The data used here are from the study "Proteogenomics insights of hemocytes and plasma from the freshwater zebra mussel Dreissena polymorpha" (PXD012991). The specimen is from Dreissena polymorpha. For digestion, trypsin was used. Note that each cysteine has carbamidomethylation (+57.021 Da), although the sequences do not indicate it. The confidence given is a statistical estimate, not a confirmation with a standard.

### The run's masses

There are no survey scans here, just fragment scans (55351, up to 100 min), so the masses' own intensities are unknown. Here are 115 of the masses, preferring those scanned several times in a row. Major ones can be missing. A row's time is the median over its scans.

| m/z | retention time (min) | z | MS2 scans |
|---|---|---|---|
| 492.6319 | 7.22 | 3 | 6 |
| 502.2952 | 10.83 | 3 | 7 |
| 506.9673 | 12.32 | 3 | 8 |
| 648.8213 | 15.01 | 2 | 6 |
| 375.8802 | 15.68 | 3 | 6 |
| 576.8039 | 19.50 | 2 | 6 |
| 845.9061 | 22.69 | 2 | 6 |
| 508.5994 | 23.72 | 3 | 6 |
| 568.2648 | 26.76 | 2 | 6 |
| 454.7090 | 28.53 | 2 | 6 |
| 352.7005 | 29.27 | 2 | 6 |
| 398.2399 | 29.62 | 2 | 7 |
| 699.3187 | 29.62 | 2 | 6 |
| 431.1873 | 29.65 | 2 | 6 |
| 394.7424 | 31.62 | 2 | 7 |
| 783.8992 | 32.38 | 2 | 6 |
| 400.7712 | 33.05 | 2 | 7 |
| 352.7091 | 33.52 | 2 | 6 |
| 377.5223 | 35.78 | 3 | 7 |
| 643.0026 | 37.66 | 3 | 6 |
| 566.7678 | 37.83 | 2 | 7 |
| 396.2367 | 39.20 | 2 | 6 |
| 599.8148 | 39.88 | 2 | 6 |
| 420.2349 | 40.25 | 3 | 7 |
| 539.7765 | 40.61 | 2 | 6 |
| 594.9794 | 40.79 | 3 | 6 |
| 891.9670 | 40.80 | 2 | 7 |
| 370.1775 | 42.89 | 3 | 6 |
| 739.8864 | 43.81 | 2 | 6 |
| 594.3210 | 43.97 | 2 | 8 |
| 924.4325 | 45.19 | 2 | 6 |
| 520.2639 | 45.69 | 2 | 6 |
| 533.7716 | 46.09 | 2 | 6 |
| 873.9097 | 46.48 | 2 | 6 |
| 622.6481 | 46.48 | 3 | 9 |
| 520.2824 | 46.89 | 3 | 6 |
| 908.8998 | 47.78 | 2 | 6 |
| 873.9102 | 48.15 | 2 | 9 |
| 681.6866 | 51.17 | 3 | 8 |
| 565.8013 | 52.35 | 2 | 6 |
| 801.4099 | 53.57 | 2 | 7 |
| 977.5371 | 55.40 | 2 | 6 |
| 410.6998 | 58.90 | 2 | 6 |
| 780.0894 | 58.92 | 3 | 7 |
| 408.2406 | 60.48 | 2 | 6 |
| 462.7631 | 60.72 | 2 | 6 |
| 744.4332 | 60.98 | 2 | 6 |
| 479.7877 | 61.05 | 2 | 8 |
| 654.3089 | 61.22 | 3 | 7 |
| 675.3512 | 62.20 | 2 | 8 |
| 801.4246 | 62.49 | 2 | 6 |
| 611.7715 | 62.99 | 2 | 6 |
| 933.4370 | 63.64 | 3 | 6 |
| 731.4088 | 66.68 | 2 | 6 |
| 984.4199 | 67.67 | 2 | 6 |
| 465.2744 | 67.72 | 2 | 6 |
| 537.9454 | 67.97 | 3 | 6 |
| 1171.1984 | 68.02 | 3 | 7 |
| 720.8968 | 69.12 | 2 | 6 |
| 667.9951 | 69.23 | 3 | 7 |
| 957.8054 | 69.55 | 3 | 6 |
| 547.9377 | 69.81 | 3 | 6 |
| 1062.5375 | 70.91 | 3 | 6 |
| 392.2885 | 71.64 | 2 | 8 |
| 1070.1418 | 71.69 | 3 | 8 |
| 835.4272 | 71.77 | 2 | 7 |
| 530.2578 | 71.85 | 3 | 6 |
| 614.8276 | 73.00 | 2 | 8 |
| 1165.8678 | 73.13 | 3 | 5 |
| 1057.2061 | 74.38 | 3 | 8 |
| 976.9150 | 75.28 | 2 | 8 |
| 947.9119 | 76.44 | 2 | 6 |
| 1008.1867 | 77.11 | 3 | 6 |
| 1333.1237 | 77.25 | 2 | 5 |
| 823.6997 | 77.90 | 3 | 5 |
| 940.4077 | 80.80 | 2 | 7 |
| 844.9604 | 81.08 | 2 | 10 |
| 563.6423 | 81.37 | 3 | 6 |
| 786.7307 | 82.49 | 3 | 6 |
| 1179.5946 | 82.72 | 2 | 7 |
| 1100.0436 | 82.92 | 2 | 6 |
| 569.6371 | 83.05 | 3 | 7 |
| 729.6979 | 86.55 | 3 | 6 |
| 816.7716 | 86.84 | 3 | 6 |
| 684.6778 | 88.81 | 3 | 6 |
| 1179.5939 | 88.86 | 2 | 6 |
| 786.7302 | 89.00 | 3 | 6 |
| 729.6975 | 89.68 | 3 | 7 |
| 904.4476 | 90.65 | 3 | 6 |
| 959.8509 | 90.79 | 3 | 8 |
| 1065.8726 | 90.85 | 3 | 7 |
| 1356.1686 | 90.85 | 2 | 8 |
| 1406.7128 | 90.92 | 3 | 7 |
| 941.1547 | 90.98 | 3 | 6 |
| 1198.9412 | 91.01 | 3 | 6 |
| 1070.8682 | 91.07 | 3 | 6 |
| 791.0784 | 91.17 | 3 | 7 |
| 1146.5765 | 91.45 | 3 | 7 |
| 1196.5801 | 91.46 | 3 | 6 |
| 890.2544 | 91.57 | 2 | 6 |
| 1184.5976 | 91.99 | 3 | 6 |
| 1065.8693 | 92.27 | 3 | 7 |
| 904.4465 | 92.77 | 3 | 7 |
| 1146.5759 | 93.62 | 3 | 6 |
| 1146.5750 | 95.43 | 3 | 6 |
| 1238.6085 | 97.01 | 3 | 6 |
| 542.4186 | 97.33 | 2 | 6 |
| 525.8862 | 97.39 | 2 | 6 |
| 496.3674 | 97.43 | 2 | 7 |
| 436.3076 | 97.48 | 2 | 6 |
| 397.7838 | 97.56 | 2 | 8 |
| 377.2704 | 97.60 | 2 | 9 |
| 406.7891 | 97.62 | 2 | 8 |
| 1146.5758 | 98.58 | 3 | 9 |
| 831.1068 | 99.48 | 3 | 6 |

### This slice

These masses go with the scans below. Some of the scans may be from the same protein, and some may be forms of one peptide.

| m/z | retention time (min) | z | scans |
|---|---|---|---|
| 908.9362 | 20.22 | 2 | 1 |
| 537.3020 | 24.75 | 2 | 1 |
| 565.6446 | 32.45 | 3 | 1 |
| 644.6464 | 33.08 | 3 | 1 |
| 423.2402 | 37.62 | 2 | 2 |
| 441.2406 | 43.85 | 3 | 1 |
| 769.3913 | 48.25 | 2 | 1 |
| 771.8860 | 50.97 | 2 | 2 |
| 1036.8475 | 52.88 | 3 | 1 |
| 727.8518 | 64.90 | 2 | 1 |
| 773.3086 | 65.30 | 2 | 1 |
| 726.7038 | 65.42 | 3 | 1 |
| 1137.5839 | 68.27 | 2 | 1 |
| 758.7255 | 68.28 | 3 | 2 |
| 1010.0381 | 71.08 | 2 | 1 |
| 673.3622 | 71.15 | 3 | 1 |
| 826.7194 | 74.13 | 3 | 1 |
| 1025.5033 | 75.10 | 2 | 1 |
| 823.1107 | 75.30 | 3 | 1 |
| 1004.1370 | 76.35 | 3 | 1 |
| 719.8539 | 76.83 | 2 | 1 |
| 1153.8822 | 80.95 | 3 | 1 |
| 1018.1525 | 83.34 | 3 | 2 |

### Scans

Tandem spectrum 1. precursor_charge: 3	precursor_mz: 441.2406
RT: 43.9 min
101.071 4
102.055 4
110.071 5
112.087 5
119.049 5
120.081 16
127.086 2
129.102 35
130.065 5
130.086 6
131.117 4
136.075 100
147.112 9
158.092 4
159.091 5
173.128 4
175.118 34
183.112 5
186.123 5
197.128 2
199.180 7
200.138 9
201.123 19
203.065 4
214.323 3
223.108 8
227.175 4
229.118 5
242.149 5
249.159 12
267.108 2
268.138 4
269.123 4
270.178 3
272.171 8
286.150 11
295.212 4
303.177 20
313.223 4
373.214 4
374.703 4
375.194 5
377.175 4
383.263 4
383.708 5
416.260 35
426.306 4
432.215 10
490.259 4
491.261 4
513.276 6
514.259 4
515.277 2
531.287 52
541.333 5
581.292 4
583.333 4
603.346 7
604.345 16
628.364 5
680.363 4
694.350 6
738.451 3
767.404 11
Rank 1: AKLLDSYDLQR
Confidence: confident
Identified fragments: {"imm. Q": 101.07, "imm. R-NH3": 112.09, "imm. Y": 136.08, "y1-NH3": 158.09, "y1": 175.12, "b2-NH3": 183.11, "internal-LL-CO": 199.18, "b2": 200.14, "internal-LD-CO": 201.12, "internal-DS": 203.07, "internal-LL": 227.18, "internal-LD": 229.12, "internal-LQ": 242.15, "y2-NH3": 286.15, "b3-H2O": 295.21, "y2": 303.18, "b3": 313.22, "y3": 416.26, "b4": 426.31, "y4-H2O": 513.28, "y4-NH3": 514.26, "y4": 531.29, "b5": 541.33, "b6": 628.36, "y5": 694.35}

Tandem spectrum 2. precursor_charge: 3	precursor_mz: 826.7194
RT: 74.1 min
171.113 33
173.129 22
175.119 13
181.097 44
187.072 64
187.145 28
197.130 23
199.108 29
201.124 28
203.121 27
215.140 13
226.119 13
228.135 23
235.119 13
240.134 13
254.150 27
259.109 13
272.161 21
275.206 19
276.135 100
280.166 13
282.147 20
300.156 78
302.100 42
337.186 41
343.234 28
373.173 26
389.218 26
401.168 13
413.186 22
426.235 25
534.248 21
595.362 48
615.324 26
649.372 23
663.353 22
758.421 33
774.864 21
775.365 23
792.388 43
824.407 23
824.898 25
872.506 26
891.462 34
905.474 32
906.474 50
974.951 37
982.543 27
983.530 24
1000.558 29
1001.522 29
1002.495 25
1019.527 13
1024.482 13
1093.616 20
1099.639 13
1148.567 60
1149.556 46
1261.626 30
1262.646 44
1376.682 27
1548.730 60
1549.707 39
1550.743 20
Rank 1: EGIMVGEDVGDDLEQVEEMQKK
Confidence: confident
Identified fragments: {"b2": 187.07, "a3": 272.16, "y2": 275.21, "b3-H2O": 282.15, "b3": 300.16, "internal-GED": 302.10, "internal-VGED": 401.17, "b4-H2O": 413.19, "y5": 663.35, "y13(2+)": 774.86, "y6-NH3": 775.37, "y6": 792.39, "y14(2+)": 824.41, "y7": 891.46, "y17(2+)": 974.95, "y8-H2O": 1001.52, "y8-NH3": 1002.50, "y8": 1019.53, "y18(2+)": 1024.48, "y9": 1148.57, "y11": 1376.68, "y13": 1548.73}

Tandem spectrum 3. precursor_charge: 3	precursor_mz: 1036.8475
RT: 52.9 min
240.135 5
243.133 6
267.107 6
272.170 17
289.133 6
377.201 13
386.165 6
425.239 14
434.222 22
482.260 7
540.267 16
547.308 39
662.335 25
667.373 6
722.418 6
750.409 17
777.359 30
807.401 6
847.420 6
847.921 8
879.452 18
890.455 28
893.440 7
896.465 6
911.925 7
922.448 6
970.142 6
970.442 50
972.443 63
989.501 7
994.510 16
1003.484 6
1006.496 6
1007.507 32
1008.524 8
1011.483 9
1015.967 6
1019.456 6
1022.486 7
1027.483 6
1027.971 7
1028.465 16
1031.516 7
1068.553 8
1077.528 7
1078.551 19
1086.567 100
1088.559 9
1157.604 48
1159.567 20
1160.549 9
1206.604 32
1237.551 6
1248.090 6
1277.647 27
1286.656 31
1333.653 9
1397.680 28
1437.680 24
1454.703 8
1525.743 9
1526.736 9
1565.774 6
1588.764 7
Rank 1: TVIEGLHEQAQACKQQEAPVIDDLGTEK selected as M+1
Confidence: fairly confident
Identified fragments: {"internal-IE": 243.13, "internal-HE": 267.11, "internal-CK": 289.13, "y3": 377.20, "internal-QQE": 386.17, "b4-H2O": 425.24, "y4": 434.22, "b5-H2O": 482.26, "internal-PVIDD": 540.27, "y5": 547.31, "y6": 662.34, "a7": 722.42, "b7": 750.41, "y7": 777.36, "b15(2+)": 847.42, "b15(2+) M+1": 847.92, "b8": 879.45, "y8": 890.46, "y9": 989.50, "y18-H2O(2+)": 1006.50, "b9": 1007.51, "b18(2+)": 1011.48, "y10-H2O": 1068.55, "b10": 1078.55, "y10": 1086.57, "y11": 1157.60, "b11": 1206.60, "y22(2+)": 1248.09, "b12": 1277.65, "y12": 1286.66, "y25(2+)": 1397.68, "b13": 1437.68, "y14-NH3": 1525.74, "y14-NH3 M+1": 1526.74, "b14": 1565.77}

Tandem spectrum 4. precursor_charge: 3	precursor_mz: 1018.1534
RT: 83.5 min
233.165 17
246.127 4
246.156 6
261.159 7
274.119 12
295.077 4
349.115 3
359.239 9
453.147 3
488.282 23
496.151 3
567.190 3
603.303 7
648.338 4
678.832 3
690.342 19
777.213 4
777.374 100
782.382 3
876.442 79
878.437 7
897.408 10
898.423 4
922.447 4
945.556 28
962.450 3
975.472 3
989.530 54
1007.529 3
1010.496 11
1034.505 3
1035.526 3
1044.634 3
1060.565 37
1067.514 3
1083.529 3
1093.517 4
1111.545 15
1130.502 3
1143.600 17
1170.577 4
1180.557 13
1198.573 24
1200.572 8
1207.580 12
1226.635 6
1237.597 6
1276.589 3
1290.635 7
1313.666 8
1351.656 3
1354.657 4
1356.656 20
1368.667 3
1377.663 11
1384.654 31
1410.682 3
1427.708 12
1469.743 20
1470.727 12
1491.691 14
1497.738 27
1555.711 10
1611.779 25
Rank 1: FLSDYRDLTSWINSM[Oxidation]M[Oxidation]ALVSSDELAR
Confidence: confident
Identified fragments: {"a2": 233.17, "y2": 246.16, "b2": 261.16, "internal-SW": 274.12, "internal-M[Oxidation]M[Oxidation]": 295.08, "internal-NSM[Oxidation]": 349.12, "y3": 359.24, "internal-SM[Oxidation]M[Oxidation]A": 453.15, "y4": 488.28, "internal-NSM[Oxidation]M[Oxidation]": 496.15, "y5": 603.30, "y6": 690.34, "y7": 777.37, "b6": 782.38, "y8": 876.44, "b7": 897.41, "y17-H2O(2+)": 962.45, "y9": 989.53, "b8": 1010.50, "y10": 1060.57, "b9": 1111.55, "y11-CH4SO": 1143.60, "a10": 1170.58, "b10-H2O": 1180.56, "b10": 1198.57, "y12-CH4SO": 1290.64, "a11": 1356.66, "y13-CH4SO": 1377.66, "b11": 1384.65, "a12": 1469.74, "b12": 1497.74, "y14": 1555.71, "b13": 1611.78}

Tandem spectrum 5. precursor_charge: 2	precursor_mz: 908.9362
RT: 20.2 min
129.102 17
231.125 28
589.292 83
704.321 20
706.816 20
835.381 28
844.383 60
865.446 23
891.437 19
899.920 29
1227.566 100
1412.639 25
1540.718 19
Rank 1: KHEDFDRAIDGQQEK selected as M+1
Confidence: fairly confident
Identified fragments: {"y1-H2O": 129.10, "y5": 589.29, "y6": 704.32, "b14(2+)": 835.38, "y14(2+)": 844.38, "p-NH3(2+)": 899.92, "b10": 1227.57, "b12": 1412.64, "b13": 1540.72}

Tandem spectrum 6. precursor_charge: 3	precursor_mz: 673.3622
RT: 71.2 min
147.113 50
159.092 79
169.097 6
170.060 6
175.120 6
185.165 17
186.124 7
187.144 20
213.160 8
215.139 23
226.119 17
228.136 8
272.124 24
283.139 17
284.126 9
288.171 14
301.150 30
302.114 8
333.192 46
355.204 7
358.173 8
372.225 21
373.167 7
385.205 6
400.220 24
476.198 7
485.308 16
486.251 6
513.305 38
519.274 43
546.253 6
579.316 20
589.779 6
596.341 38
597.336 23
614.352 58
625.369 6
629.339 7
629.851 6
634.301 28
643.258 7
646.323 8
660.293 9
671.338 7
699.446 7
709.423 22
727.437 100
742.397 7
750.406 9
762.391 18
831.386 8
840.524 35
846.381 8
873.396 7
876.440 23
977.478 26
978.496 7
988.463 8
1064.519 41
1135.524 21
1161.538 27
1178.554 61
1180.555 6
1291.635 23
Rank 1: KGDVLTLLNSTNKDWWK
Confidence: confident
Identified fragments: {"y1": 147.11, "imm. W": 159.09, "b2-NH3": 169.10, "internal-VL-CO": 185.17, "b2": 186.12, "internal-LT-CO": 187.14, "internal-VL": 213.16, "internal-LT": 215.14, "internal-LN": 228.14, "internal-GDV": 272.12, "b3-H2O": 283.14, "b3-NH3": 284.13, "b3": 301.15, "internal-DW": 302.11, "y2": 333.19, "internal-NKD": 358.17, "a4": 372.23, "internal-WW": 373.17, "b4": 400.22, "a5": 485.31, "b5": 513.31, "y3": 519.27, "y9(2+)": 589.78, "b6-H2O": 596.34, "b6-NH3": 597.34, "b6": 614.35, "y4": 634.30, "y10(2+)": 646.32, "b7-H2O": 709.42, "b7": 727.44, "b14(2+)": 750.41, "y5": 762.39, "b8": 840.52, "y6": 876.44, "y7": 977.48, "y8": 1064.52, "y9-NH3": 1161.54, "y9": 1178.55, "y10": 1291.64}

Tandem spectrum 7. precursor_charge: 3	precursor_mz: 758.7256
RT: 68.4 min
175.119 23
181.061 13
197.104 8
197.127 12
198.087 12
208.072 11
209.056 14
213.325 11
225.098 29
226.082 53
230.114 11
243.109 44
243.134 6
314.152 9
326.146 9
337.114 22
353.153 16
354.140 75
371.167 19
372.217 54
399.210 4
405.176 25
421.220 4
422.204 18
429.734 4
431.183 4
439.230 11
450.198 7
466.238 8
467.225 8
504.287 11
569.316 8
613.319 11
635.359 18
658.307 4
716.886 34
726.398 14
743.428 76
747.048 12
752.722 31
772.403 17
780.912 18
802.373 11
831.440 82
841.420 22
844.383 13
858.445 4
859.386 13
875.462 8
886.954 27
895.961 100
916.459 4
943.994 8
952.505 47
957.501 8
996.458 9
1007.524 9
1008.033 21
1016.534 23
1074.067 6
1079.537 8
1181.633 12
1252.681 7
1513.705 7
Rank 1: QNQIETQYANLLDLGNQRR
Confidence: confident
Identified fragments: {"y1": 175.12, "b2-H2O": 225.10, "b2-NH3": 226.08, "internal-TQ": 230.11, "b2": 243.11, "internal-IE": 243.13, "b3-H2O": 353.15, "b3-NH3": 354.14, "b3": 371.17, "y6(2+)": 372.22, "internal-NQR": 399.21, "y7-NH3(2+)": 421.22, "y7(2+)": 429.73, "b4-H2O": 466.24, "b4-NH3": 467.23, "y5-NH3": 613.32, "y11(2+)": 635.36, "y12(2+)": 716.89, "y6-NH3": 726.40, "y6": 743.43, "p-H2O(3+)": 752.72, "y13-NH3(2+)": 772.40, "y13(2+)": 780.91, "y14(2+)": 831.44, "y7-NH3": 841.42, "y15-H2O(2+)": 886.95, "y15(2+)": 895.96, "y16-NH3(2+)": 943.99, "y16(2+)": 952.51, "y17-H2O(2+)": 1007.52, "y17-H2O(2+) M+1": 1008.03, "y17(2+)": 1016.53, "y10-NH3": 1181.63, "y11-NH3": 1252.68}

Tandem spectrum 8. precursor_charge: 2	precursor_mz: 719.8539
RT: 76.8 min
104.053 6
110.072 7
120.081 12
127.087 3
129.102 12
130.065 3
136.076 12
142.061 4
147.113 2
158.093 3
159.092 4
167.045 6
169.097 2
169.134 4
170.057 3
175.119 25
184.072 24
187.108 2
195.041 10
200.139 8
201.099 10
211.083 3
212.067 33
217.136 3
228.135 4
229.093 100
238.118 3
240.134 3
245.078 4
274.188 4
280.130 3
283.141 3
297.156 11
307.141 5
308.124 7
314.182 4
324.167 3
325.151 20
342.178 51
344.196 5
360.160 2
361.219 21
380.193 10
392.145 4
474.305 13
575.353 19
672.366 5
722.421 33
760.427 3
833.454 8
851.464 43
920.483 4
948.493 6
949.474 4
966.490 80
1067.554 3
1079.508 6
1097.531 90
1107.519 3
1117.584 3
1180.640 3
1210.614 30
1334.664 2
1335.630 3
Rank 1: NNLMDEFTISVR
Confidence: confident
Identified fragments: {"imm. M": 104.05, "imm. F": 120.08, "y1-NH3": 158.09, "internal-SV-H2O": 169.10, "y1": 175.12, "internal-SV": 187.11, "internal-NL-CO": 200.14, "a2": 201.10, "b2-H2O": 211.08, "b2-NH3": 212.07, "internal-NL": 228.14, "b2": 229.09, "internal-DE": 245.08, "y2": 274.19, "a3": 314.18, "b3-H2O": 324.17, "b3-NH3": 325.15, "b3": 342.18, "y3-NH3": 344.20, "internal-LMD": 360.16, "y3": 361.22, "internal-DEF": 392.15, "y4": 474.31, "y5": 575.35, "y6": 722.42, "y7-H2O": 833.45, "y7": 851.46, "y8": 966.49, "y9": 1097.53, "y10": 1210.61}

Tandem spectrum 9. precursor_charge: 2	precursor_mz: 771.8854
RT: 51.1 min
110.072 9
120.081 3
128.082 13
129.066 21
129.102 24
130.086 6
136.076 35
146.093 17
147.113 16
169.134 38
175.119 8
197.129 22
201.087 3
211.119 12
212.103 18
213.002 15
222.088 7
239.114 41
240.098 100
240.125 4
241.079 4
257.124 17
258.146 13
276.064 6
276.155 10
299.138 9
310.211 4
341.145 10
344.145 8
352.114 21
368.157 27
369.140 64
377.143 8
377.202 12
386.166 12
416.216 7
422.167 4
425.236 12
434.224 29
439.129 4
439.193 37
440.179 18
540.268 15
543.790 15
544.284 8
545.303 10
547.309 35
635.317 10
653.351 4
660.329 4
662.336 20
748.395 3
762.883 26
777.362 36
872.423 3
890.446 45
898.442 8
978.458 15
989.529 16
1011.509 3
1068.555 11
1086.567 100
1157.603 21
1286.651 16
Rank 1: QQEAPVIDDLGTEK
Confidence: confident
Identified fragments: {"y1-H2O": 129.10, "y1-NH3": 130.09, "y1": 147.11, "internal-PV-CO": 169.13, "internal-PV": 197.13, "internal-EA": 201.09, "b2-H2O": 239.11, "b2-NH3": 240.10, "b2": 257.12, "y2-H2O": 258.15, "y2": 276.16, "internal-PVI": 310.21, "internal-IDD": 344.15, "b3-H2O": 368.16, "b3-NH3": 369.14, "y3": 377.20, "b3": 386.17, "y4-H2O": 416.22, "internal-PVID": 425.24, "y4": 434.22, "b4-H2O": 439.19, "b4-NH3": 440.18, "internal-PVIDD": 540.27, "y10(2+)": 543.79, "y5": 547.31, "b6-H2O": 635.32, "internal-PVIDDL": 653.35, "y6": 662.34, "b7-H2O": 748.40, "p-H2O(2+)": 762.88, "y7": 777.36, "y8": 890.45, "b9-H2O": 978.46, "y10-H2O": 1068.56, "y10": 1086.57, "y11": 1157.60, "y12": 1286.65}

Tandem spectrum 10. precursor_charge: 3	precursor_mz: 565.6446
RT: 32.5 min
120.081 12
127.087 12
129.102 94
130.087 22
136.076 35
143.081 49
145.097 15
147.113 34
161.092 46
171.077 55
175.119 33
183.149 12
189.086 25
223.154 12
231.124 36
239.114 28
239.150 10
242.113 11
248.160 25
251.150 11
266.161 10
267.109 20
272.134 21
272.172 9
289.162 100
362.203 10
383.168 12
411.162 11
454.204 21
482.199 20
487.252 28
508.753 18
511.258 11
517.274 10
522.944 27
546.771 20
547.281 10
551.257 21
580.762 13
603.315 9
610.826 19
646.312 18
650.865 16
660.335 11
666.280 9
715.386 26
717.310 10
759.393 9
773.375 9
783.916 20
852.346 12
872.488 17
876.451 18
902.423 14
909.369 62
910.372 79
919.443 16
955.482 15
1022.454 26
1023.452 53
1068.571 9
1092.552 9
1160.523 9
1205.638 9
Rank 1: KHEGLERDLAALNTK
Confidence: fairly confident
Identified fragments: {"y1-H2O": 129.10, "y1-NH3": 130.09, "y1": 147.11, "y2": 248.16, "b2": 266.16, "y3": 362.20, "y14(3+)": 522.94, "b11(2+)": 610.83, "y12(2+)": 650.87, "y13(2+)": 715.39, "y14(2+)": 783.92}

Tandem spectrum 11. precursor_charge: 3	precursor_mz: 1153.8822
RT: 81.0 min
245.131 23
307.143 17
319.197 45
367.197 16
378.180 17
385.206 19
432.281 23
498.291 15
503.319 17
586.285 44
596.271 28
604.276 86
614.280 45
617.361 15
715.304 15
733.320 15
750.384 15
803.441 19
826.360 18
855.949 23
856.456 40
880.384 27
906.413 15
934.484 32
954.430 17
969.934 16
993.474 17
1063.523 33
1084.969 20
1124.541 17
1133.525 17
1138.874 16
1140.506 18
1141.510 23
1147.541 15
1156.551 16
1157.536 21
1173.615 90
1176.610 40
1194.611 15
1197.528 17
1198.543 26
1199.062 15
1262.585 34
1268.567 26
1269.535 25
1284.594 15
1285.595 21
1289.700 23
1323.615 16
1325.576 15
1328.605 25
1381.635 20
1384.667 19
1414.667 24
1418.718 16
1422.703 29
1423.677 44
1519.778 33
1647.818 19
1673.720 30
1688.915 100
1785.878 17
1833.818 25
Rank 1: LMMTHPDQGEQIYEHQTEILEMWNALTAK selected as M+2
Confidence: confident
Identified fragments: {"b2": 245.13, "y3": 319.20, "y4": 432.28, "y5": 503.32, "a5": 586.29, "b5-H2O": 596.27, "b5": 614.28, "y6": 617.36, "y7": 803.44, "b7": 826.36, "y8": 934.48, "b8": 954.43, "b16(2+)": 969.93, "y9": 1063.52, "b18(2+)": 1084.97, "b19(2+)": 1141.51, "p-NH3(3+)": 1147.54, "y10": 1176.61, "b21(2+)": 1262.59, "y11": 1289.70, "b12": 1381.64, "y12": 1418.72, "y13": 1519.78, "y14": 1647.82, "b14": 1673.72}

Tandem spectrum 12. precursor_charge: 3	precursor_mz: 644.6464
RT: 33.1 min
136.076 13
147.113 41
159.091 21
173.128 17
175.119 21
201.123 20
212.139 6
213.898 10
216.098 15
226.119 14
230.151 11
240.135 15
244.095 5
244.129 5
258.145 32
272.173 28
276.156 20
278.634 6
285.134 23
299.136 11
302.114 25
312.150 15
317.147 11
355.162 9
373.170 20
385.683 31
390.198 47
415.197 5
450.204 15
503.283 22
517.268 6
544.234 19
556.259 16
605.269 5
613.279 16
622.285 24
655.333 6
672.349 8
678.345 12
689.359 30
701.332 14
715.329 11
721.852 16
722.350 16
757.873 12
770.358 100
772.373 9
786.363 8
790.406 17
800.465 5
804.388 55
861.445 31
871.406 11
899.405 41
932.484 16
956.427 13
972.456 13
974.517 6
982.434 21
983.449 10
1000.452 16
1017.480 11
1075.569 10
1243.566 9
Rank 1: FHRDVDETKDWINEK
Confidence: confident
Identified fragments: {"y1": 147.11, "imm. W": 159.09, "internal-TK-H2O": 212.14, "internal-NE-CO": 216.10, "internal-TK": 230.15, "internal-NE": 244.10, "internal-KD": 244.13, "y2-H2O": 258.15, "y2": 276.16, "b4(2+)": 278.63, "b2": 285.13, "internal-DW": 302.11, "y3-NH3": 373.17, "b6(2+)": 385.68, "y3": 390.20, "internal-DWI": 415.20, "b7(2+)": 450.20, "y4": 503.28, "y8(2+)": 517.27, "b4": 556.26, "b10-H2O(2+)": 613.28, "b10(2+)": 622.29, "b5": 655.33, "y5": 689.36, "b11(2+)": 715.33, "b6": 770.36, "y6": 804.39, "a7": 871.41, "b7": 899.41, "y7": 932.48, "a8": 972.46, "b8-H2O": 982.43, "b8": 1000.45, "b10": 1243.57}

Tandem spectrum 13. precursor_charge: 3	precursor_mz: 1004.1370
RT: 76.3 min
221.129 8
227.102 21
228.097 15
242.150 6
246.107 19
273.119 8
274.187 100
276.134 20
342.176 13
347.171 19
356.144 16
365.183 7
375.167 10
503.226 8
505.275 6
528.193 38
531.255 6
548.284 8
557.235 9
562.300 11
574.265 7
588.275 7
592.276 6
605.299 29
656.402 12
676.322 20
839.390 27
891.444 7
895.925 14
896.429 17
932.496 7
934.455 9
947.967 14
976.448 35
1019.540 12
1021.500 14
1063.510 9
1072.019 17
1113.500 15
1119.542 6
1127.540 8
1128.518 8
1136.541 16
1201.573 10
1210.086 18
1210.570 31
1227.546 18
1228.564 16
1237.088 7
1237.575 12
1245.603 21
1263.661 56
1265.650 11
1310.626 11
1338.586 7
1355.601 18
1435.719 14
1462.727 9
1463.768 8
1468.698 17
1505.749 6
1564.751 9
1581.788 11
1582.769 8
Rank 1: SGTFQAFETFGQQLLQNHHYASEDVR
Confidence: confident
Identified fragments: {"b3-H2O": 228.10, "internal-QL": 242.15, "b3": 246.11, "y2": 274.19, "internal-FQ": 276.13, "internal-FQA": 347.17, "b4-H2O": 375.17, "b5-H2O": 503.23, "b6-H2O": 574.27, "b6": 592.28, "y5": 605.30, "y6": 676.32, "y7": 839.39, "y16(2+)": 947.97, "y8": 976.45, "y17(2+)": 1021.50, "y18-NH3(2+)": 1063.51, "y18(2+)": 1072.02, "y9": 1113.50, "y19-H2O(2+)": 1127.54, "y19(2+)": 1136.54, "y20-NH3(2+)": 1201.57, "y20(2+)": 1210.09, "y10": 1227.55, "y21-NH3(2+)": 1237.09, "y21(2+)": 1245.60, "y11-NH3": 1338.59, "y11": 1355.60, "y12": 1468.70, "y13-NH3": 1564.75, "y13": 1581.79}
Probable co-eluting peptide: SEPEEGDPFSFEGPEIIK, 2+, precursor 1003.97. Ions: y6 656.40, y9 1019.54, y11 1263.66, y13 1435.72

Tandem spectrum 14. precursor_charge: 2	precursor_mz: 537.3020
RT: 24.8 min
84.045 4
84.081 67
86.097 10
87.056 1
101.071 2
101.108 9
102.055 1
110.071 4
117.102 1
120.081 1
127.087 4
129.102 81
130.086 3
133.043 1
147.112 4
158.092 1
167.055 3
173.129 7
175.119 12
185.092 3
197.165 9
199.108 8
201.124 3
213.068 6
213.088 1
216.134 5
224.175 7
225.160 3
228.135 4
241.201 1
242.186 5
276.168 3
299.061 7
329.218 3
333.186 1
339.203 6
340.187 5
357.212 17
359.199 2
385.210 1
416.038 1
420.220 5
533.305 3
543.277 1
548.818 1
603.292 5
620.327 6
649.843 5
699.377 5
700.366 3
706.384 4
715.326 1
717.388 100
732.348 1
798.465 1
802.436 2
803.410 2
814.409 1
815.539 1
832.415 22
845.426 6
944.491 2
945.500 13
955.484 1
Rank 1: KLDPSLSASR
Confidence: confident
Identified fragments: {"imm. K-NH3": 84.08, "imm. L/I": 86.10, "a1": 101.11, "y1-NH3": 158.09, "internal-SL-CO": 173.13, "y1": 175.12, "internal-PS": 185.09, "internal-SL": 201.12, "internal-DP": 213.09, "b2-H2O": 224.18, "b2-NH3": 225.16, "b2": 242.19, "a3": 329.22, "y3": 333.19, "b3-H2O": 339.20, "b3-NH3": 340.19, "b3": 357.21, "y7(2+)": 359.20, "internal-PSLS": 385.21, "y4": 420.22, "y5": 533.31, "internal-PSLSAS": 543.28, "y6": 620.33, "y7-H2O": 699.38, "y7-NH3": 700.37, "y7": 717.39, "y8-H2O": 814.41, "y8": 832.42, "y9": 945.50}

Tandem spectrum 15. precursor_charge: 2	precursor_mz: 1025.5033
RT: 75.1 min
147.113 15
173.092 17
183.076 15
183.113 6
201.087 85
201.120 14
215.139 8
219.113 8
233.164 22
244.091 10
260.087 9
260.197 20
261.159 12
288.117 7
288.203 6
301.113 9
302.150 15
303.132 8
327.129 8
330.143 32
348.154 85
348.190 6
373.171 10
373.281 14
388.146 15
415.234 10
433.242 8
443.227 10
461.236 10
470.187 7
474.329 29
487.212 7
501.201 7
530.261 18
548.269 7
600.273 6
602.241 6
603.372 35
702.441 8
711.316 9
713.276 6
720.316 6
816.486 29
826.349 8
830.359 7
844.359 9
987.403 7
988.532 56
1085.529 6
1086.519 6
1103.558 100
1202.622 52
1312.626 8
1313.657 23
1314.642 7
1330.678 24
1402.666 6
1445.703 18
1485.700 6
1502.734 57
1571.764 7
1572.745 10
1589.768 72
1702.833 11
Rank 1: EAFLSGDQVDGDNVETLIK
Confidence: confident
Identified fragments: {"y1": 147.11, "a2": 173.09, "b2-H2O": 183.08, "b2": 201.09, "internal-TL": 215.14, "internal-AF": 219.11, "internal-FL-CO": 233.16, "internal-DQ": 244.09, "internal-SGD": 260.09, "y2": 260.20, "internal-FL": 261.16, "internal-GDQ": 301.11, "b3-H2O": 330.14, "b3": 348.15, "internal-FLS": 348.19, "internal-LSGD": 373.17, "y3": 373.28, "internal-SGDQ": 388.15, "a4": 433.24, "b4-H2O": 443.23, "b4": 461.24, "y4": 474.33, "b5-H2O": 530.26, "b5": 548.27, "y5": 603.37, "y6": 702.44, "b7": 720.32, "y7": 816.49, "b8-H2O": 830.36, "y9": 988.53, "y10-NH3": 1086.52, "y10": 1103.56, "y11": 1202.62, "y12-NH3": 1313.66, "y12": 1330.68, "y13": 1445.70, "y14-NH3": 1485.70, "y14": 1502.73, "y15-H2O": 1571.76, "y15-NH3": 1572.75, "y15": 1589.77, "y16": 1702.83}

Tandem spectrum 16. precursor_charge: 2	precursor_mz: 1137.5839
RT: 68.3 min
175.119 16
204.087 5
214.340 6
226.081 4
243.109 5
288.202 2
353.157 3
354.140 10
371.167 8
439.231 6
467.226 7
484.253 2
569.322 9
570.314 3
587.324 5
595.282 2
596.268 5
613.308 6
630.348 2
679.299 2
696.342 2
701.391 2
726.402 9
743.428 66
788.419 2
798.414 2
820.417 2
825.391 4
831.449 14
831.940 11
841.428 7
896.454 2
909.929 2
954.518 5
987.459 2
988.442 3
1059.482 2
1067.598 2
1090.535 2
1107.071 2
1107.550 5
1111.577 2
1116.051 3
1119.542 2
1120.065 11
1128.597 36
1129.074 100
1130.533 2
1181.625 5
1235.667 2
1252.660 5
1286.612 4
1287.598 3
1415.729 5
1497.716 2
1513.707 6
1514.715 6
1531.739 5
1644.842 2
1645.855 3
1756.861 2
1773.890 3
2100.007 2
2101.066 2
Same neutral mass as scan 7, in a different charge state and at about the same time. The peaks in common include that scan's b2, b3, y1, y6 and y14(2+).
Rank 1: QNQIETQYANLLDLGNQRR
Confidence: fairly confident
Identified fragments: {"y1": 175.12, "b2-NH3": 226.08, "b2": 243.11, "b3-H2O": 353.16, "b3-NH3": 354.14, "b3": 371.17, "b4-NH3": 467.23, "b4": 484.25, "b5-H2O": 595.28, "b5-NH3": 596.27, "y5": 630.35, "y6-NH3": 726.40, "y6": 743.43, "y14(2+)": 831.45, "y7-NH3": 841.43, "y8-NH3": 954.52, "b8-H2O": 987.46, "b8-NH3": 988.44, "b9-NH3": 1059.48, "y9-NH3": 1067.60, "p-NH3(2+)": 1129.07, "b11-NH3": 1286.61, "y12-NH3": 1415.73, "b13-NH3": 1514.72, "b13": 1531.74, "b14": 1644.84, "b14 M+1": 1645.86, "y15-NH3": 1773.89}

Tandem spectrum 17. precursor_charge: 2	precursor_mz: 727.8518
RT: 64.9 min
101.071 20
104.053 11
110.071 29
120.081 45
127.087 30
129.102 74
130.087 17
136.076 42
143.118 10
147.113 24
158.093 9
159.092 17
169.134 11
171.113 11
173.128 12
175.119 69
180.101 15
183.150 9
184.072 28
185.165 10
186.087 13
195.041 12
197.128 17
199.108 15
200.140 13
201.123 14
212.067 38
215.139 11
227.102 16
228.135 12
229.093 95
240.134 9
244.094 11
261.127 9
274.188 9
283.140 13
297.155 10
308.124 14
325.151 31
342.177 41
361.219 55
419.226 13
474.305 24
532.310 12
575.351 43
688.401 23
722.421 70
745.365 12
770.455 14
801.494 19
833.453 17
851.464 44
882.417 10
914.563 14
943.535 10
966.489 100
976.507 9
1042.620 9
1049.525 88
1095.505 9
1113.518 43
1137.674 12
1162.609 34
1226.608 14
Compared with scan 8, this peptide measures about 16.00 Da heavier. Recurring here: that scan's y1, y2, y3, y4, y5, y6, y7 and y8. Moved by the same mass: that scan's y9 to 1113.52, y10 to 1226.61.
Rank 1: NNLM[Oxidation]DEFTISVR
Confidence: confident
Identified fragments: {"imm. M": 104.05, "imm. F": 120.08, "y1-NH3": 158.09, "internal-IS-CO": 173.13, "y1": 175.12, "internal-TI-H2O": 197.13, "internal-NL-CO": 200.14, "internal-IS": 201.12, "b2-NH3": 212.07, "internal-TI": 215.14, "internal-NL": 228.14, "b2": 229.09, "internal-LM[Oxidation]": 261.13, "y2": 274.19, "b3-NH3": 325.15, "b3": 342.18, "y3": 361.22, "y4": 474.31, "y5": 575.35, "y6": 722.42, "y7-H2O": 833.45, "y7": 851.46, "y8": 966.49, "y9-CH4SO": 1049.53, "y9-H2O": 1095.51, "y9": 1113.52, "y10-CH4SO": 1162.61, "y10": 1226.61}

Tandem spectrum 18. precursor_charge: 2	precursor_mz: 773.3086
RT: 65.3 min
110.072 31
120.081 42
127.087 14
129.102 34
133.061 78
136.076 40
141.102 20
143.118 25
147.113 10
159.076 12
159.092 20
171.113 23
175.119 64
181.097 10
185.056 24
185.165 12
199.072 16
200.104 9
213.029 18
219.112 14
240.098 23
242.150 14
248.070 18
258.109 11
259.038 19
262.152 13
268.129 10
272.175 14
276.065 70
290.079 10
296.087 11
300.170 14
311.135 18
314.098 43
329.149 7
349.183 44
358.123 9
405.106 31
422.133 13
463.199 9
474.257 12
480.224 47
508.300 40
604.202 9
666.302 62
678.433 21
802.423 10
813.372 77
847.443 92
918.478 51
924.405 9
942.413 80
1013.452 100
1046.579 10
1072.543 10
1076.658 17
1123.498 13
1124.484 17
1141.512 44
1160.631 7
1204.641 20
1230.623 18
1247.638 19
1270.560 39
Rank 1: DCEQAEFWMSSR
Confidence: confident
Identified fragments: {"imm. F": 120.08, "imm. W": 159.09, "y1": 175.12, "internal-QA": 200.10, "internal-EQ-H2O": 240.10, "a2": 248.07, "internal-EQ": 258.11, "y2": 262.15, "b2": 276.07, "internal-CE": 290.08, "y3": 349.18, "b3": 405.11, "y4-NH3": 463.20, "y4": 480.22, "b5": 604.20, "y5": 666.30, "y6": 813.37, "y7-H2O": 924.41, "y7": 942.41, "y8": 1013.45, "y9-H2O": 1123.50, "y9-NH3": 1124.48, "y9": 1141.51, "y10": 1270.56}

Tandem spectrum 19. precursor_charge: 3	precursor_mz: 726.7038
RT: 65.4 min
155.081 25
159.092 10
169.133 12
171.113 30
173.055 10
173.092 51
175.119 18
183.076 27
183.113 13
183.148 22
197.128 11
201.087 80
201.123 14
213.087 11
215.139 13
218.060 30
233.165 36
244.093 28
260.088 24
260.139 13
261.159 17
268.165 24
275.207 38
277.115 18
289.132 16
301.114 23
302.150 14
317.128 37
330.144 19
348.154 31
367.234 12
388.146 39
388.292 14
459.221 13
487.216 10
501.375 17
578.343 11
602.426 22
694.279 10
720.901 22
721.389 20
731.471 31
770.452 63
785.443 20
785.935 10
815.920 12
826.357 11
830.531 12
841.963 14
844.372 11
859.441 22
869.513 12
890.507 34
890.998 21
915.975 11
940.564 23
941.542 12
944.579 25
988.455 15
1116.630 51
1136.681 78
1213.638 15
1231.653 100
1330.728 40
Compared with scan 15, the neutral mass is about 128.10 Da heavier. Shared peaks include that scan's b2 and b3. Moved by the same mass: scan 15's y1 to 275.21 (y2 here), y2 to 388.29 (y3 here), y3 to 501.38 (y4 here), y4 to 602.43 (y5 here), y5 to 731.47 (y6 here).
Rank 1: EAFLSGDQVDGDNVETLIKK
Confidence: confident
Identified fragments: {"internal-GD": 173.06, "a2": 173.09, "b2-H2O": 183.08, "internal-LS-H2O": 183.11, "internal-TL-H2O": 197.13, "b2": 201.09, "internal-LS": 201.12, "internal-TL": 215.14, "internal-FL-CO": 233.17, "internal-DQ": 244.09, "internal-SGD": 260.09, "internal-FL": 261.16, "y2": 275.21, "internal-GDQ": 301.11, "b3-H2O": 330.14, "b3": 348.15, "internal-SGDQ": 388.15, "y3": 388.29, "y4": 501.38, "y5": 602.43, "y13-H2O(2+)": 720.90, "y13-NH3(2+)": 721.39, "y6": 731.47, "y15(2+)": 815.92, "y7": 830.53, "y16(2+)": 859.44, "y17(2+)": 915.98, "y8": 944.58, "y10": 1116.63, "y11-H2O": 1213.64, "y11": 1231.65, "y12": 1330.73}
Probable co-eluting peptide: CGVPVAVPALTVNR, 2+, precursor 726.90. Ions: y1 175.12, b2 218.06, b3 317.13, y7 770.45, y9 940.56, y11 1136.68

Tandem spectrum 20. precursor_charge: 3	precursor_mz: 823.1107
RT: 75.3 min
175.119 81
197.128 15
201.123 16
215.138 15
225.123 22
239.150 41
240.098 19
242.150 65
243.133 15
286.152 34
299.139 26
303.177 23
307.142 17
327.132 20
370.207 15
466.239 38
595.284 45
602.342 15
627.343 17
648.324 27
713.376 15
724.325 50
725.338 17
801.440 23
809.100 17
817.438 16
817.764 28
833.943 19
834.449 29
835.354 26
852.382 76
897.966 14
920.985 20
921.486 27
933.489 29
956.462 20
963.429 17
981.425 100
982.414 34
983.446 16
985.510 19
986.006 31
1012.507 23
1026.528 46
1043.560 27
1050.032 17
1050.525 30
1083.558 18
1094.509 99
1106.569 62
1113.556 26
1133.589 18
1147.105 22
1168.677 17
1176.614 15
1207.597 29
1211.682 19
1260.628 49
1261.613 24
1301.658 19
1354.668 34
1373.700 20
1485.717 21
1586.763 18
Rank 1: VRLEELAQAREELEQAWIQR
Confidence: confident
Identified fragments: {"y1": 175.12, "b2-NH3": 239.15, "y2-NH3": 286.15, "y2": 303.18, "y4": 602.34, "b5": 627.34, "y6": 801.44, "p-NH3(3+)": 817.44, "b14(2+)": 833.94, "b14(2+) M+1": 834.45, "b15(2+)": 897.97, "y15(2+)": 920.99, "y15(2+) M+1": 921.49, "b16(2+)": 933.49, "y16(2+)": 985.51, "y16(2+) M+1": 986.01, "b17(2+)": 1026.53, "y8": 1043.56, "y17(2+)": 1050.03, "y17(2+) M+1": 1050.53, "y18(2+)": 1106.57, "b19(2+)": 1147.11, "y10": 1301.66}
Probable co-eluting peptide: LQQLFNHTMFILEQEEYQR, 3+, precursor 823.07. Ions: b2 242.15, b3 370.21, y3 466.24, y4 595.28, y5 724.33, y6 852.38, y7 981.43, y8 1094.51, b9 1113.56, y9 1207.60, y10 1354.67, b11 1373.70

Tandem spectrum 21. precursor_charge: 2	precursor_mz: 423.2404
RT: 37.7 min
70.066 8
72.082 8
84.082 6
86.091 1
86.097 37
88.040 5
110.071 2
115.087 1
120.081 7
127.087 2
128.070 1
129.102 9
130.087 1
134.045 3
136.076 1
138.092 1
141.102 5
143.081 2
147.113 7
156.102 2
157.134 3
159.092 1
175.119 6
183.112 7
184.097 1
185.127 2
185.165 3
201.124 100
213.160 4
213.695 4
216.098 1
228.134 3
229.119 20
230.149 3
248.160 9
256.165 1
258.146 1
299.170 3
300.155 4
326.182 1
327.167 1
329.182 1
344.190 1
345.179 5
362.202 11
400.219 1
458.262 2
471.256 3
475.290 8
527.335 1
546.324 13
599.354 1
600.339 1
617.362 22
Compared with scan 10, the neutral mass is about 849.45 Da lighter. The peaks in common include scan 10's y1, y2 and y3.
Rank 1: DLAALNTK
Confidence: confident
Identified fragments: {"imm. K-NH3": 84.08, "imm. L/I": 86.10, "a1": 88.04, "internal-AA-CO": 115.09, "y1-H2O": 129.10, "y1-NH3": 130.09, "internal-AA": 143.08, "y1": 147.11, "internal-LA-CO": 157.13, "internal-LA": 185.13, "a2": 201.12, "internal-NT": 216.10, "internal-LN": 228.13, "b2": 229.12, "y2-H2O": 230.15, "y2": 248.16, "internal-LAA": 256.17, "internal-ALN": 299.17, "b3": 300.16, "internal-LNT": 329.18, "y3-H2O": 344.19, "y3-NH3": 345.18, "y3": 362.20, "internal-ALNT": 400.22, "y4-NH3": 458.26, "y4": 475.29, "y5": 546.32, "y6-H2O": 599.35, "y6-NH3": 600.34, "y6": 617.36}

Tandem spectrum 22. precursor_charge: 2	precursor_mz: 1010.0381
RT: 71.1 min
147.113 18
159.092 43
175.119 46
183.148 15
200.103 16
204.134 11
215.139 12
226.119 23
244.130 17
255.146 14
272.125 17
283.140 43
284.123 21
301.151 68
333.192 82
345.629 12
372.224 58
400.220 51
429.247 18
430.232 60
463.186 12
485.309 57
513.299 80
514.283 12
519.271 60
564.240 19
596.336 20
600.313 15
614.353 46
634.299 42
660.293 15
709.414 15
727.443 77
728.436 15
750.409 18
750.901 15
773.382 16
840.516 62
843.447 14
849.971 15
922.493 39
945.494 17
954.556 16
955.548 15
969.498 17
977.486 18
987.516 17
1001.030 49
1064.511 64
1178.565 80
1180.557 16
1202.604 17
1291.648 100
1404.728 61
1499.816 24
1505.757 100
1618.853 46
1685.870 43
Rank 1: KGDVLTLLNSTNKDWWK selected as M+1
Confidence: confident
Identified fragments: {"y1": 147.11, "imm. W": 159.09, "internal-LT": 215.14, "internal-KD": 244.13, "internal-GDV": 272.13, "b3-H2O": 283.14, "b3-NH3": 284.12, "b3": 301.15, "y2": 333.19, "a4": 372.22, "b4": 400.22, "a5": 485.31, "b5": 513.30, "y3": 519.27, "b6-H2O": 596.34, "b6": 614.35, "y4": 634.30, "b7-H2O": 709.41, "b7": 727.44, "b14(2+)": 750.41, "b8": 840.52, "b15(2+)": 843.45, "y16(2+)": 945.49, "b9": 954.56, "y7": 977.49, "p-NH3(2+)": 1001.03, "y8": 1064.51, "y9": 1178.57, "y10": 1291.65, "y11": 1404.73, "b14": 1499.82, "y12": 1505.76, "y13": 1618.85, "b15": 1685.87}

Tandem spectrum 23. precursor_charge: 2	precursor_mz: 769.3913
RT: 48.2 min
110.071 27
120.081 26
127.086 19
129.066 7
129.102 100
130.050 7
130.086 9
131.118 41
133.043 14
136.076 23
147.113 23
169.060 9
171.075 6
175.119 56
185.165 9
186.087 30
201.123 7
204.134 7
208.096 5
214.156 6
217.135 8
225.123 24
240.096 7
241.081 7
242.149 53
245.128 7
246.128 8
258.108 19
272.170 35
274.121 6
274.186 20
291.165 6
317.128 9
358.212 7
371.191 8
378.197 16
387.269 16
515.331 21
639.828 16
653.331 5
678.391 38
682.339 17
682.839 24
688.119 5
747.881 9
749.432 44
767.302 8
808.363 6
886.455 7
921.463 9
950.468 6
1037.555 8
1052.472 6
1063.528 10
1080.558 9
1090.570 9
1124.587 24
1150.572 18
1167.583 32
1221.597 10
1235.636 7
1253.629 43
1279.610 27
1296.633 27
Rank 1: IQESCK[Carbamyl]AYQLVR
Confidence: fairly confident
Identified fragments: {"imm. C(cam)": 133.04, "imm. Y": 136.08, "y1": 175.12, "a2": 214.16, "b2-NH3": 225.12, "internal-QE-H2O": 240.10, "b2": 242.15, "internal-QE": 258.11, "y2": 274.19, "b3": 371.19, "y3": 387.27, "y4": 515.33, "y5": 678.39, "b11(2+)": 682.34, "b11(2+) M+1": 682.84, "y6": 749.43, "y8-NH3": 1063.53, "y8": 1080.56, "y9-NH3": 1150.57, "y9": 1167.58, "y10-NH3": 1279.61, "y10": 1296.63}

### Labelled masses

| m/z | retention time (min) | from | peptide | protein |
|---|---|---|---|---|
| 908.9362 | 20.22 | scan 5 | KHEDFDRAIDGQQEK selected as M+1 | SH3 domain-containing protein (A0A9D3XYY4) |
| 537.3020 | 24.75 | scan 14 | KLDPSLSASR | SH3 domain-containing protein (A0A9D3XYY4) |
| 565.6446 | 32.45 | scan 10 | KHEGLERDLAALNTK | SH3 domain-containing protein (A0A9D3XYY4) |
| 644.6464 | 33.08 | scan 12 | FHRDVDETKDWINEK | SH3 domain-containing protein (A0A9D3XYY4) |
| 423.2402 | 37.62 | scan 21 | DLAALNTK | SH3 domain-containing protein (A0A9D3XYY4) |
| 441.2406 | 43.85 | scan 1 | AKLLDSYDLQR | SH3 domain-containing protein (A0A9D3XYY4) |
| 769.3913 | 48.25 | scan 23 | IQESCK[Carbamyl]AYQLVR | SH3 domain-containing protein (A0A9D3XYY4) |
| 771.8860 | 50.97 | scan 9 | QQEAPVIDDLGTEK | SH3 domain-containing protein (A0A9D3XYY4) |
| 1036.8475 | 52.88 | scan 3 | TVIEGLHEQAQACKQQEAPVIDDLGTEK selected as M+1 | SH3 domain-containing protein (A0A9D3XYY4) |
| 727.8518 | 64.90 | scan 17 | NNLM[Oxidation]DEFTISVR | SH3 domain-containing protein (A0A9D3XYY4) |
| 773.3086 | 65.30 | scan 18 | DCEQAEFWMSSR | SH3 domain-containing protein (A0A9D3XYY4) |
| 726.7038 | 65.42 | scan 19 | EAFLSGDQVDGDNVETLIKK | SH3 domain-containing protein (A0A9D3XYY4) |
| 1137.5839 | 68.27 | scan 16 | QNQIETQYANLLDLGNQRR | SH3 domain-containing protein (A0A9D3XYY4) |
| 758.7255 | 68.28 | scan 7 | QNQIETQYANLLDLGNQRR | SH3 domain-containing protein (A0A9D3XYY4) |
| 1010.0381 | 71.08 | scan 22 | KGDVLTLLNSTNKDWWK selected as M+1 | SH3 domain-containing protein (A0A9D3XYY4) |
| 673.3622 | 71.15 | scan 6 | KGDVLTLLNSTNKDWWK | SH3 domain-containing protein (A0A9D3XYY4) |
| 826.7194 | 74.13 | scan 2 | EGIMVGEDVGDDLEQVEEMQKK | SH3 domain-containing protein (A0A9D3XYY4) |
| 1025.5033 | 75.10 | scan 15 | EAFLSGDQVDGDNVETLIK | SH3 domain-containing protein (A0A9D3XYY4) |
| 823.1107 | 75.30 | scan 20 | VRLEELAQAREELEQAWIQR | SH3 domain-containing protein (A0A9D3XYY4) |
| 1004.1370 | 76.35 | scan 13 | SGTFQAFETFGQQLLQNHHYASEDVR | SH3 domain-containing protein (A0A9D3XYY4) |
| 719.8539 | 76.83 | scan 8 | NNLMDEFTISVR | SH3 domain-containing protein (A0A9D3XYY4) |
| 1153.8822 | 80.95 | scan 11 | LMMTHPDQGEQIYEHQTEILEMWNALTAK selected as M+2 | SH3 domain-containing protein (A0A9D3XYY4) |
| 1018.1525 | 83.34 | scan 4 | FLSDYRDLTSWINSM[Oxidation]M[Oxidation]ALVSSDELAR | SH3 domain-containing protein (A0A9D3XYY4) |

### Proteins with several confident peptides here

- Scans 1, 2, 3, 4, 5, 6, 7, 8, 9, 10, 11, 12, 13, 14, 15, 16, 17, 18, 19, 20, 21, 22 and 23: 20 peptides of SH3 domain-containing protein (DPMN_194384, A0A9D3XYY4). These scans cover residues 555-582, 601-617, 634-674, 677-688, 701-722, 793-807, 829-843, 854-882, 986-1022, 1045-1090 and 1106-1151 of its 1925 residues.